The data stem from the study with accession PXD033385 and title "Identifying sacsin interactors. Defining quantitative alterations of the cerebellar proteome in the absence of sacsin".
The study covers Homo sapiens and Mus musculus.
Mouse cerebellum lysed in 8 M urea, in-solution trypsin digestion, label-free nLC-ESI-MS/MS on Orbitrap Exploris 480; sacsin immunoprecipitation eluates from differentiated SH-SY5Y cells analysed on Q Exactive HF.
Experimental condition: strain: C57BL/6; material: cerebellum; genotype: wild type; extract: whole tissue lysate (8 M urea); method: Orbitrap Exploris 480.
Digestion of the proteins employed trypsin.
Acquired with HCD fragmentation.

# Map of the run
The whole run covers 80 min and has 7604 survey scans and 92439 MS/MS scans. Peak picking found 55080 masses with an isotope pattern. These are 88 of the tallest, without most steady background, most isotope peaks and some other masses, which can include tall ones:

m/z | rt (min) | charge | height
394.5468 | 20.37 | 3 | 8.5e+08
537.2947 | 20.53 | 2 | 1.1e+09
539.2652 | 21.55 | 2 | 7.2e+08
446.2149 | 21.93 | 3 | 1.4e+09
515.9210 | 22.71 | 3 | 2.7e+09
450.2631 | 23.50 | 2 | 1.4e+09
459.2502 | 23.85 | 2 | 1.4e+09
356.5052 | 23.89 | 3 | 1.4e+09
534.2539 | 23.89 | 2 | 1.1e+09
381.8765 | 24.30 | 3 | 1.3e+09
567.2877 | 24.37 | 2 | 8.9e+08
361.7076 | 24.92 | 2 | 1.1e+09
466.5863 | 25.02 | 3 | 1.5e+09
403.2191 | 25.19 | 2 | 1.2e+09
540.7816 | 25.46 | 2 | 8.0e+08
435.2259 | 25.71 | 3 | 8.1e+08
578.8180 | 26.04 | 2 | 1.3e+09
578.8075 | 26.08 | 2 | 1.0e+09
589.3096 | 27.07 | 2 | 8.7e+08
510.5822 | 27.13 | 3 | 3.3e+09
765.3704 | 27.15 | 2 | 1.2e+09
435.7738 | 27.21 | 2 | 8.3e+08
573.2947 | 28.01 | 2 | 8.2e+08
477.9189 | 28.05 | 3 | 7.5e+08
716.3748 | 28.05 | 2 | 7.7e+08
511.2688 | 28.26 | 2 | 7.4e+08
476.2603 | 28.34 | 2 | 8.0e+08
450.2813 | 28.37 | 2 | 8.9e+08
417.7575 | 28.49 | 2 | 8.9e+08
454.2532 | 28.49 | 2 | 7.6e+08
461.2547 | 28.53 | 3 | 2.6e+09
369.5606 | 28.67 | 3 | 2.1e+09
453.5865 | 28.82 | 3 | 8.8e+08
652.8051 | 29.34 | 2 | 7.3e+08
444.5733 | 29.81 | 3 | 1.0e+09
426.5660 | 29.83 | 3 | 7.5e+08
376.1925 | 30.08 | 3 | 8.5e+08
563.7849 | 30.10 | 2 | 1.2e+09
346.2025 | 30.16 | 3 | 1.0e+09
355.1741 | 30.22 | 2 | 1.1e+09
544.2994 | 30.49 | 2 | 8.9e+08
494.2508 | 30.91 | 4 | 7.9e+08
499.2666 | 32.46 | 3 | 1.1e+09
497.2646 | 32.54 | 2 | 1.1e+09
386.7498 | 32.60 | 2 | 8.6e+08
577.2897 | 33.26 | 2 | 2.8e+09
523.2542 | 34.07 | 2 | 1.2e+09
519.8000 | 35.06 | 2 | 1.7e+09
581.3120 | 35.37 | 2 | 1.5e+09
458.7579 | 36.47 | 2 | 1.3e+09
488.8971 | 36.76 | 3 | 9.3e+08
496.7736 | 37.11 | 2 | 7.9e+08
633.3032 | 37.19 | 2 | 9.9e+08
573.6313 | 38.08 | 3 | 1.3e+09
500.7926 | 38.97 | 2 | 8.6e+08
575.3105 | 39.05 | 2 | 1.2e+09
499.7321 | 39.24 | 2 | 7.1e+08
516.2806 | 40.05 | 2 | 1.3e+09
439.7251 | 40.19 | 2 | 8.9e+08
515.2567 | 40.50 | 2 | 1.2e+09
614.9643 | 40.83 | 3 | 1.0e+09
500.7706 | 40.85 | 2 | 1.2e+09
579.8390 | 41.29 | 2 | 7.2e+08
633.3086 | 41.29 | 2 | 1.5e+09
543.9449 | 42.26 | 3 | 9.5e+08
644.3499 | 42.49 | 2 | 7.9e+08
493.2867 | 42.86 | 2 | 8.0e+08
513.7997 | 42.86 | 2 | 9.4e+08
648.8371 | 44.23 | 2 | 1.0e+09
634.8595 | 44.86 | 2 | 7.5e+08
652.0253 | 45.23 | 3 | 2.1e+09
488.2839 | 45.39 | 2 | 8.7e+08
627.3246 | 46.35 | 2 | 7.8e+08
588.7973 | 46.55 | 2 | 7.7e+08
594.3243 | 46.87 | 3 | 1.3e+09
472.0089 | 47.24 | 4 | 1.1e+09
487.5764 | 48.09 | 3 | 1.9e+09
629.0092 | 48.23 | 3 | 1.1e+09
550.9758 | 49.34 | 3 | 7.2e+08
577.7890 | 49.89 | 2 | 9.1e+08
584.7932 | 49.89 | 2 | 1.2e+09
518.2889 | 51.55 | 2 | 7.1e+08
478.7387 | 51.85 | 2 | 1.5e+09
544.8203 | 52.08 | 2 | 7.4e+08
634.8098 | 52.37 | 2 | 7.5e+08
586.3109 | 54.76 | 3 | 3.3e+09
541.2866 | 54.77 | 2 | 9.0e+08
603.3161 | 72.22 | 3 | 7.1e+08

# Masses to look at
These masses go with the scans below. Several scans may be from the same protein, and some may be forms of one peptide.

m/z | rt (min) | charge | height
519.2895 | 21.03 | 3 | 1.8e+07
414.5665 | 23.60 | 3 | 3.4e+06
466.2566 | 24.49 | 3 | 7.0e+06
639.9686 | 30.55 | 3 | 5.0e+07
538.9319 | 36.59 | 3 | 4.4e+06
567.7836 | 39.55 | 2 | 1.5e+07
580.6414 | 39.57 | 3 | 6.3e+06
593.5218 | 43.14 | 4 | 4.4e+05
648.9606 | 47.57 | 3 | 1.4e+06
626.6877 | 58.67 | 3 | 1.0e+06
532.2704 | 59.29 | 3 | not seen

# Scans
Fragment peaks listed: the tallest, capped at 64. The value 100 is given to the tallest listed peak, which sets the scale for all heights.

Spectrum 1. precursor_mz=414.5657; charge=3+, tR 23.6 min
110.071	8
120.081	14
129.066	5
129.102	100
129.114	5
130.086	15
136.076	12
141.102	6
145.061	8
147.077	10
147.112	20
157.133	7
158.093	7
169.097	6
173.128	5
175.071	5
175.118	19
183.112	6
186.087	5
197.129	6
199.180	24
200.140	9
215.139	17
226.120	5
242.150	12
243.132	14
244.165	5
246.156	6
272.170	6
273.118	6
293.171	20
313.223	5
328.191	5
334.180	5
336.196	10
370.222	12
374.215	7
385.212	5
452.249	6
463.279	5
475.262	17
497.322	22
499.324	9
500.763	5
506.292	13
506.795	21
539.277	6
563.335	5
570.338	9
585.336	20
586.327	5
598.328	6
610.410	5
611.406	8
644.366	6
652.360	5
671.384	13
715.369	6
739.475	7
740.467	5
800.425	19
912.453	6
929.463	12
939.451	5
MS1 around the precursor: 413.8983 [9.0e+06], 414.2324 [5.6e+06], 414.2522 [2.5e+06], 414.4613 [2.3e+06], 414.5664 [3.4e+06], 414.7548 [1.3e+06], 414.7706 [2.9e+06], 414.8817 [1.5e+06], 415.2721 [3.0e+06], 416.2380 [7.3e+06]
Hits:
1. AKLEET[Dehydrated]ITQAR (70%)
2. AKLEETIT[Dehydrated]QAR (5%)
Localization is not certain.
From: Voltage-dependent calcium channel subunit alpha-2/delta-1 (Cacna2d1, O08532), if the peptide is right
Explained peaks, assuming the first: 175.118 y1 +R, 246.156 y2 +A, 374.215 y3 +Q, 475.262 y4 +T, 671.384 y6 +T[Dehydrated]I, 336.196 y6²⁺, 800.425 y7 +E, 929.463 y8 +E, 200.140 b2 +AK, 313.223 b3 +L, 158.093 y1-NH3, 570.338 y5-H2O, 183.112 b2-NH3, 129.114 immonium R

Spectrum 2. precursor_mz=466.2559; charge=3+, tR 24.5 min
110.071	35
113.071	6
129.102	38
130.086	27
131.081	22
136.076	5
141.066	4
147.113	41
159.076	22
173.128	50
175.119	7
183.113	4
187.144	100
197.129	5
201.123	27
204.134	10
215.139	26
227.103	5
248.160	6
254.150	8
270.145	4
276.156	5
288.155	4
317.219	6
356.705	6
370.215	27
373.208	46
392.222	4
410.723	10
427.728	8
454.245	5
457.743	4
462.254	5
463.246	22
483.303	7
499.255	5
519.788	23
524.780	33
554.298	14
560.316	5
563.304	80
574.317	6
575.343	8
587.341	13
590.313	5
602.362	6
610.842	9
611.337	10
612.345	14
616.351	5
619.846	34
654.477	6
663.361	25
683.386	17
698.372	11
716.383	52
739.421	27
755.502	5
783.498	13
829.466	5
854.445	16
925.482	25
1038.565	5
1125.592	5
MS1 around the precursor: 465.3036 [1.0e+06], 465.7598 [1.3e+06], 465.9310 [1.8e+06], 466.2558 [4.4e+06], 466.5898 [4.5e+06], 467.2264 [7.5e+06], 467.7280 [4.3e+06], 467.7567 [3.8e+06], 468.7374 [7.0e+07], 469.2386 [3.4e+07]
Hits:
1. ASLSLADHRELGK (99%)
From: Nck-associated protein 1 (Nckap1, P28660)
Explained peaks: 147.113 y1 +K, 204.134 y2 +G, 317.219 y3 +L, 602.362 y5 +RE, 739.421 y6 +H, 370.215 y6²⁺, 854.445 y7 +D, 427.728 y7²⁺, 925.482 y8 +A, 463.246 y8²⁺, 1038.565 y9 +L, 519.788 y9²⁺, 1125.592 y10 +S, 563.304 y10²⁺, 619.846 y11²⁺ +L, 663.361 y12²⁺ +S, 159.076 b2 +AS, 129.102 y1-H2O, 130.086 y1-NH3, 454.245 y8-H2O²⁺, 554.298 y10-H2O²⁺, 610.842 y11-H2O²⁺, 611.337 y11-NH3²⁺, 141.066 b2-H2O, 254.150 b3-H2O, 131.081 a2, 173.128 int. SL-CO, 183.113 int. SL-H2O, 201.123 int. SL, 270.145 int. SLS-H2O, 288.155 int. SLS, 110.071 immonium H

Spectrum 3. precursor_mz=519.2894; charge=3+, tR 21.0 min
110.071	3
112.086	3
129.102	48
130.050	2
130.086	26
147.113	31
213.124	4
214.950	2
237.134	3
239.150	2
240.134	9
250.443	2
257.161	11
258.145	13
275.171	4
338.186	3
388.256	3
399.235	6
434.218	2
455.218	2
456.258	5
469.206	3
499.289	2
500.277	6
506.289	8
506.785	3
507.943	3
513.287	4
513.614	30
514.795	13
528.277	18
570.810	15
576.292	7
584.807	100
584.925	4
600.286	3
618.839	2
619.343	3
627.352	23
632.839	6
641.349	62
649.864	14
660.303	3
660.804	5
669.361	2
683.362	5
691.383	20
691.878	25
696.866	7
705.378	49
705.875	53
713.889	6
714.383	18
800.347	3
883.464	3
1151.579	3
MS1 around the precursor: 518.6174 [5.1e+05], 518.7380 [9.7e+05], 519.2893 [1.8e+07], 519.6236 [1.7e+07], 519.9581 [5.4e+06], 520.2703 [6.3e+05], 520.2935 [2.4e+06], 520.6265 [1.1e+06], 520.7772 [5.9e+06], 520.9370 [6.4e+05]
Hits:
1. RLEELRNQELQK (99%)
From: Paraspeckle component 1 (Pspc1, Q8R326)
Explained peaks: 147.113 y1 +K, 275.171 y2 +Q, 388.256 y3 +L, 514.795 y8²⁺, 399.235 b3 +RLE, 528.277 b4 +E, 456.258 b7²⁺ +LRN, 584.807 b9²⁺ +QE, 705.378 b11²⁺ +LQ, 129.102 y1-H2O, 130.086 y1-NH3, 257.161 y2-H2O, 258.145 y2-NH3, 499.289 y4-H2O, 500.277 y4-NH3, 627.352 y5-H2O, 570.810 y9-NH3²⁺, 691.383 y11-H2O²⁺, 1151.579 b9-NH3, 576.292 b9-NH3²⁺, 632.839 b10-NH3²⁺, 696.866 b11-NH3²⁺, 513.287 prec-H2O³⁺, 513.614 prec-NH3³⁺, 112.086 immonium R-NH3, 691.878 y11-H2O²⁺ isotope, 705.875 b11²⁺ isotope

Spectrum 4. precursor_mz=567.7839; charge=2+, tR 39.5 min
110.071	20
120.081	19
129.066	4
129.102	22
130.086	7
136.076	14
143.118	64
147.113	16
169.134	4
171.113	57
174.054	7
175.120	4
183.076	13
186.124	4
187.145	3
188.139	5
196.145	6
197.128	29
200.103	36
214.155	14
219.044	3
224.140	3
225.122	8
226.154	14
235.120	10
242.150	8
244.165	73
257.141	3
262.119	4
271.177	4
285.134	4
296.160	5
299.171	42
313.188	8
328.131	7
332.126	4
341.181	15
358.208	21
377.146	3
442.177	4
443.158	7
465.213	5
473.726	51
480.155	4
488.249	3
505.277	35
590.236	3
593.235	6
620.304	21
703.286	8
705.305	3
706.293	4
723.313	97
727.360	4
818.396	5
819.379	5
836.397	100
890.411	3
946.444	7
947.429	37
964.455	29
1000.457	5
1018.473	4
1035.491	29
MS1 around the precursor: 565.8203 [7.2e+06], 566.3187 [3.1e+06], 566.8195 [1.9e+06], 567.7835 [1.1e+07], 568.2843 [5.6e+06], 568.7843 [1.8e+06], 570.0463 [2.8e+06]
Hits:
1. VAQLCDFNPK (99%)
From: Clathrin light chain B (Cltb, Q6IRU5)
Explained peaks: 147.113 y1 +K, 244.165 y2 +P, 358.208 y3 +N, 505.277 y4 +F, 620.304 y5 +D, 723.313 y6 +C, 836.397 y7 +L, 964.455 y8 +Q, 1035.491 y9 +A, 171.113 b2 +VA, 299.171 b3 +Q, 129.102 y1-H2O, 130.086 y1-NH3, 226.154 y2-H2O, 341.181 y3-NH3, 488.249 y4-NH3, 705.305 y6-H2O, 706.293 y6-NH3, 946.444 y8-H2O, 947.429 y8-NH3, 473.726 y8-H2O²⁺, 1018.473 y9-NH3, 143.118 a2, 271.177 a3, 200.103 int. AQ, 214.155 int. QL-CO, 219.044 int. CD, 242.150 int. QL, 262.119 int. FN, 313.188 int. AQL, 332.126 int. LCD, 377.146 int. DFN, 480.155 int. CDFN, 120.081 immonium F

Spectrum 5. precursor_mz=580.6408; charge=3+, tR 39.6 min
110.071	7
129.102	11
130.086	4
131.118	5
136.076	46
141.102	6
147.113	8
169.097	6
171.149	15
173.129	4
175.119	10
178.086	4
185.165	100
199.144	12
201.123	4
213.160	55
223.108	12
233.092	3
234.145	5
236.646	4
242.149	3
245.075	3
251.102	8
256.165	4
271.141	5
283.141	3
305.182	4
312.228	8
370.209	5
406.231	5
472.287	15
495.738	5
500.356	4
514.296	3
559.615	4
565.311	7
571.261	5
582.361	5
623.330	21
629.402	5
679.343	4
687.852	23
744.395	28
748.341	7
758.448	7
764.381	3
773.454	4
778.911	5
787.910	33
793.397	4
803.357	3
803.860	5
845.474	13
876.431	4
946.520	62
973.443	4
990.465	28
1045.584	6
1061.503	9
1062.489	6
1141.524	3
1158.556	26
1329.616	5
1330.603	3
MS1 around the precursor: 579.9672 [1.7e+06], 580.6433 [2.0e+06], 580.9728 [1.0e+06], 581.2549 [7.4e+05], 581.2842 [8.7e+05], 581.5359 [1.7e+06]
Hits:
1. VIVVGNPANT[Dehydrated]NC[Carbamidomethyl]LTASK (90%)
From: Malate dehydrogenase, cytoplasmic (Mdh1, P14152)
Explained peaks: 147.113 y1 +K, 234.145 y2 +S, 305.182 y3 +A, 406.231 y4 +T, 679.343 y6 +C[Carbamidomethyl]L, 876.431 y8 +T[Dehydrated]N, 990.465 y9 +N, 495.738 y9²⁺, 1061.503 y10 +A, 1158.556 y11 +P, 1329.616 y13 +GN, 764.381 y15²⁺ +VV, 213.160 b2 +VI, 312.228 b3 +V, 582.361 b6 +VGN, 129.102 y1-H2O, 130.086 y1-NH3, 973.443 y9-NH3, 1141.524 y11-NH3, 185.165 a2, 256.165 int. VVG, 271.141 int. VGN, 283.141 int. NPA, 370.209 int. VVGN

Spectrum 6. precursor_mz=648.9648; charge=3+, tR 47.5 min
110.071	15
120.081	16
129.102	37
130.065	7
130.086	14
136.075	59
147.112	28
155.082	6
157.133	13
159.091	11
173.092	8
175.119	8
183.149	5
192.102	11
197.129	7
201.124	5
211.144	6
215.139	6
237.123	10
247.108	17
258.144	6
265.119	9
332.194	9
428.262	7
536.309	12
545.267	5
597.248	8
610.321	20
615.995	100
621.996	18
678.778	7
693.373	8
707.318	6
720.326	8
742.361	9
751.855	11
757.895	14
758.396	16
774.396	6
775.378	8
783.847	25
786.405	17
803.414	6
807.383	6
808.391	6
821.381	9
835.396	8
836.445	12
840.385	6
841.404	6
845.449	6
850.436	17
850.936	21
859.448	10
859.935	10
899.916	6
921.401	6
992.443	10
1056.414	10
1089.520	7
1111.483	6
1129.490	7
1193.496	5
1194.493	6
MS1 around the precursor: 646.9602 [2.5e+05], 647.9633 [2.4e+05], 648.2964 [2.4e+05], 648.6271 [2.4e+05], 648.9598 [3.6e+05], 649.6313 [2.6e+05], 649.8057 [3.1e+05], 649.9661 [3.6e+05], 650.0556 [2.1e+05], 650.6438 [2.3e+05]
Hits:
1. YTLPLYHAMM[Oxidation]GGSEMAR with an M+1 precursor (55%)
2. YTLPLYHAM[Oxidation]MGGSEMAR with an M+1 precursor (35%)
Localization is not certain.
From: Aminopeptidase B (Rnpep, Q8VCT3)
Explained peaks, assuming the first: 175.119 y1 +R, 707.318 y7, 1056.414 y10 +AMM[Oxidation], 1193.496 y11 +H, 597.248 y11²⁺, 678.778 y12²⁺ +Y, 783.847 y14²⁺ +PL, 840.385 y15²⁺ +L, 265.119 b2 +YT, 1129.490 y11-CH4SO, 808.391 y15-CH4SO²⁺, 247.108 b2-H2O, 237.123 a2, 110.071 immonium H, 136.075 immonium Y, 1194.493 y11 isotope

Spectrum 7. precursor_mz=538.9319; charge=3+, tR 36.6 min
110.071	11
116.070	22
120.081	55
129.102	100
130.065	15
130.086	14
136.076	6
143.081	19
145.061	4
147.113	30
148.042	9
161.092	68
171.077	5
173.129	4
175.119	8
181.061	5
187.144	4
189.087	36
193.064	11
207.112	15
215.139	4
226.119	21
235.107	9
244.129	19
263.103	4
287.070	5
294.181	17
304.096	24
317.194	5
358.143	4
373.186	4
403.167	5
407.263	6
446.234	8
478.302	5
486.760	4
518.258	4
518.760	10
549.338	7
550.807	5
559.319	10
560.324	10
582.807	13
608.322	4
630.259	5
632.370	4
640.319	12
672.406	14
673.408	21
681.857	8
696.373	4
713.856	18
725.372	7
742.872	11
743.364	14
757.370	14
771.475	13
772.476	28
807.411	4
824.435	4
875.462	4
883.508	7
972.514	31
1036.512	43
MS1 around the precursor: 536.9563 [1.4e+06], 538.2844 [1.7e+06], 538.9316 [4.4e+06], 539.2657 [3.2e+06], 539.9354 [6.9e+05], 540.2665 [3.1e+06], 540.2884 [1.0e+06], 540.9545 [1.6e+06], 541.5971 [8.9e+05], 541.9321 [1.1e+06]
Hits:
1. TSFDKPDQM[Oxidation]AALFK (99%)
From: Nck-associated protein 1 (Nckap1, P28660)
Explained peaks: 147.113 y1 +K, 294.181 y2 +F, 407.263 y3 +L, 478.302 y4 +A, 549.338 y5 +A, 696.373 y6 +M[Oxidation], 824.435 y7 +Q, 1036.512 y9 +PD, 518.760 y9²⁺, 582.807 y10²⁺ +K, 640.319 y11²⁺ +D, 713.856 y12²⁺ +F, 757.370 y13²⁺ +S, 189.087 b2 +TS, 129.102 y1-H2O, 130.086 y1-NH3, 807.411 y7-NH3, 875.462 y8-CH4SO, 972.514 y9-CH4SO, 486.760 y9-CH4SO²⁺, 550.807 y10-CH4SO²⁺, 608.322 y11-CH4SO²⁺, 681.857 y12-CH4SO²⁺, 725.372 y13-CH4SO²⁺, 171.077 b2-H2O, 161.092 a2, 630.259 int. PDQM[Oxidation]AA, 120.081 immonium F

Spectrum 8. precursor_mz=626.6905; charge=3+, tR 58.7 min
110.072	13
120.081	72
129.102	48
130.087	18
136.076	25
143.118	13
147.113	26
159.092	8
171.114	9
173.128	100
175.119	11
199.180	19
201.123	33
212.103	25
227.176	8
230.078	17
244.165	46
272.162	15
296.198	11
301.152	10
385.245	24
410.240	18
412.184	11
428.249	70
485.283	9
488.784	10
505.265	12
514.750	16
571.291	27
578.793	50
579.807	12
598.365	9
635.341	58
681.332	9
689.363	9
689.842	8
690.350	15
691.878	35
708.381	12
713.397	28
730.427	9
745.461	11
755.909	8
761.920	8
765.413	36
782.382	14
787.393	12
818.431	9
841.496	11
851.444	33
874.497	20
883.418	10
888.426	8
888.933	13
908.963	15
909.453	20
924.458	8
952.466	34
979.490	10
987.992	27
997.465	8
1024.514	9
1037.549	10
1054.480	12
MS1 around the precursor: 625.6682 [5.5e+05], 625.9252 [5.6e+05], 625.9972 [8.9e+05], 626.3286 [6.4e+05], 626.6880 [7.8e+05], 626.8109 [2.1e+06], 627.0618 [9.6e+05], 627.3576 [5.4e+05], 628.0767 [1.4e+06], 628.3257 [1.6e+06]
Hits:
1. RQTVLDKYELLLQMK (90%)
From: Vacuolar protein sorting-associated protein 37A (Vps37a, Q8CHS8)
Explained peaks: 147.113 y1 +K, 745.461 y6, 874.497 y7 +E, 485.283 b4, 598.365 b5 +L, 713.397 b6 +D, 841.496 b7 +K, 129.102 y1-H2O, 130.087 y1-NH3, 136.076 immonium Y

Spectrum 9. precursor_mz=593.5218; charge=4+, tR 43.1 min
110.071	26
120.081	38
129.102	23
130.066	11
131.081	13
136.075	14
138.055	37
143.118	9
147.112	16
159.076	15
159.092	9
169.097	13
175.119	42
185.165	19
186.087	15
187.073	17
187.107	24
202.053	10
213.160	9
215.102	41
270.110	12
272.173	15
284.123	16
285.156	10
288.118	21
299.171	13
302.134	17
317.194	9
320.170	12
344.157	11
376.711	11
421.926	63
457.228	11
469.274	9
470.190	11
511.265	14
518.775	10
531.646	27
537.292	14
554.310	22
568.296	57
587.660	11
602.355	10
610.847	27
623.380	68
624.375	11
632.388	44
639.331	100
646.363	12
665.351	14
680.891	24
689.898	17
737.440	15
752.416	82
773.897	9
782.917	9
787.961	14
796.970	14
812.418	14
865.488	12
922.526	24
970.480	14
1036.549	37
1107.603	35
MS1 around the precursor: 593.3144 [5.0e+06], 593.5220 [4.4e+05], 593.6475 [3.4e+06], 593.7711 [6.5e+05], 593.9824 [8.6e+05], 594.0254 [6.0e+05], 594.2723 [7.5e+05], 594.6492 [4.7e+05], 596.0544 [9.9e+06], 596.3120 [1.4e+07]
Hits:
1. AM[Oxidation]EEGVNHMWTVSAFQQHPR (60%)
2. AMEEGVNHM[Oxidation]WTVSAFQQHPR (30%)
Localization is not certain.
From: Glucosamine-6-phosphate deaminase 2 (Gnpda2, Q9CRC9)
Explained peaks, assuming the first: 175.119 y1 +R, 272.173 y2 +P, 537.292 y4 +QH, 665.351 y5 +Q, 812.418 y6 +F, 970.480 y8 +SA, 284.123 b3-CH4SO, 470.190 b5-CH4SO, 110.071 immonium H, 120.081 immonium F, 159.092 immonium W
Likely co-fragmented peptide: VDSANALANGLIAGGHAAR, charge 3, m/z 593.31; its peaks: 215.102 b2, 302.134 b3, 317.194 y3, 568.296 y6, 639.331 y7, 752.416 y8, 922.526 y10, 1107.603 y12

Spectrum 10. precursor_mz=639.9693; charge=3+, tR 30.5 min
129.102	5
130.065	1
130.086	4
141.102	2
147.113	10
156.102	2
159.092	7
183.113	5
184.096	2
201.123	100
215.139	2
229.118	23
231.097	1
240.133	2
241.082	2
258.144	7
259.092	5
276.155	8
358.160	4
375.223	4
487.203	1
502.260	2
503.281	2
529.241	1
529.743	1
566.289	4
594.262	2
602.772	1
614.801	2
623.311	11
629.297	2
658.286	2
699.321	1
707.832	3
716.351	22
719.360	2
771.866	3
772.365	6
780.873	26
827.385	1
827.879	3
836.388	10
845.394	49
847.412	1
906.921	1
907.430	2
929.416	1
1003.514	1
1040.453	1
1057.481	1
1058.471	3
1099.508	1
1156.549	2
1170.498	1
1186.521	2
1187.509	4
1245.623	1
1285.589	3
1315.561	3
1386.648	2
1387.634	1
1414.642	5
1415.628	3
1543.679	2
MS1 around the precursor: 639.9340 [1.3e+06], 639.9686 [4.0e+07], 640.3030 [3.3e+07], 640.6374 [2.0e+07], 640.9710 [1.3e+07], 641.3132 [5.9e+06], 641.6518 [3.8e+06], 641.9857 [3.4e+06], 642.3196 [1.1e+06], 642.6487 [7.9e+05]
Hits:
1. DLEEWNQRQSEQVEK (99%)
From: Clathrin light chain B (Cltb, Q6IRU5)
Explained peaks: 147.113 y1 +K, 276.155 y2 +E, 375.223 y3 +V, 503.281 y4 +Q, 719.360 y6 +SE, 847.412 y7 +Q, 1003.514 y8 +R, 502.260 y8²⁺, 566.289 y9²⁺ +Q, 1245.623 y10 +N, 623.311 y10²⁺, 716.351 y11²⁺ +W, 780.873 y12²⁺ +E, 845.394 y13²⁺ +E, 229.118 b2 +DL, 358.160 b3 +E, 487.203 b4 +E, 1415.628 b11, 1543.679 b12 +Q, 129.102 y1-H2O, 130.086 y1-NH3, 258.144 y2-H2O, 614.801 y10-NH3²⁺, 707.832 y11-NH3²⁺, 771.866 y12-H2O²⁺, 772.365 y12-NH3²⁺, 836.388 y13-H2O²⁺, 201.123 a2, 231.097 int. EE-CO, 241.082 int. EE-H2O, 259.092 int. EE, 159.092 immonium W

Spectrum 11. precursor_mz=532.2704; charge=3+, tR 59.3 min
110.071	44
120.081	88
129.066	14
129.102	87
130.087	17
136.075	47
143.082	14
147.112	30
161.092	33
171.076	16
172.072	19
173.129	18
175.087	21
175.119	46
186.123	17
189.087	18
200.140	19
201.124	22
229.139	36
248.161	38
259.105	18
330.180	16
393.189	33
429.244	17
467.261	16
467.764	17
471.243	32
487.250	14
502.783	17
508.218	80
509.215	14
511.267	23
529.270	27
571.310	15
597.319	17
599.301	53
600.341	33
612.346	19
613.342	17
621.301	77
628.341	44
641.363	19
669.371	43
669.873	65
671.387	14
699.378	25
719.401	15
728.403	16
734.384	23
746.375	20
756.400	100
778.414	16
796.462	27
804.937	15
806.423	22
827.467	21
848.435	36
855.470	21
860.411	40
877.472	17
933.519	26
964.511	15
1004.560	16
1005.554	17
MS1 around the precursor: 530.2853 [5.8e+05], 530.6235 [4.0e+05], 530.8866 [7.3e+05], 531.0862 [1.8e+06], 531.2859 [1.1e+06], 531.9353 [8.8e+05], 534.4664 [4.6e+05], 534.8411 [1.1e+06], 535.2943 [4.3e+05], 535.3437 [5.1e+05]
Hits:
1. RWQQFNILDSMR with an M+1 precursor (99%)
From: Rap guanine nucleotide exchange factor 1 (RAPGEF1, Q13905, Homo sapiens)
Explained peaks: 175.119 y1 +R, 393.189 y3 +SM, 508.218 y4 +D, 621.301 y5 +L, 734.384 y6 +I, 848.435 y7 +N, 471.243 b3 +RWQ, 599.301 b4 +Q, 746.375 b5 +F, 860.411 b6 +N, 487.250 b7²⁺ +I, 571.310 a4, 120.081 immonium F

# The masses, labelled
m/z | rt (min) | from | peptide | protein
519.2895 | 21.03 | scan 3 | RLEELRNQELQK | Pspc1
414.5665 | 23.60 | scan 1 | AKLEET[Dehydrated]ITQAR (uncertain) | Cacna2d1, if the peptide is right
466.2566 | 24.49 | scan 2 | ASLSLADHRELGK | Nckap1
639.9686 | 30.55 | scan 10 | DLEEWNQRQSEQVEK | Cltb
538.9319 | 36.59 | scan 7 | TSFDKPDQM[Oxidation]AALFK | Nckap1
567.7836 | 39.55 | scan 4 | VAQLCDFNPK | Cltb
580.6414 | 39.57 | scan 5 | VIVVGNPANT[Dehydrated]NC[Carbamidomethyl]LTASK | Mdh1
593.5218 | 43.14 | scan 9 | AM[Oxidation]EEGVNHMWTVSAFQQHPR (site uncertain) | Gnpda2
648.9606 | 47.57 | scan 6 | YTLPLYHAMM[Oxidation]GGSEMAR with an M+1 precursor (site uncertain) | Rnpep
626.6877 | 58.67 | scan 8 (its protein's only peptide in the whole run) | RQTVLDKYELLLQMK | Vps37a (rests on one peptide)
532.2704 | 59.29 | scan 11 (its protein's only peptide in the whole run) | RWQQFNILDSMR with an M+1 precursor | RAPGEF1 (rests on one peptide)

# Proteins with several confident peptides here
- Scans 2 and 7: 2 peptides of Nck-associated protein 1 (Nckap1, P28660). These scans cover residues 502-514 and 882-895 of its 1128 residues.
- Scans 4 and 10: 2 peptides of Clathrin light chain B (Cltb, Q6IRU5). These scans cover residues 135-149 and 195-204 of its 229 residues.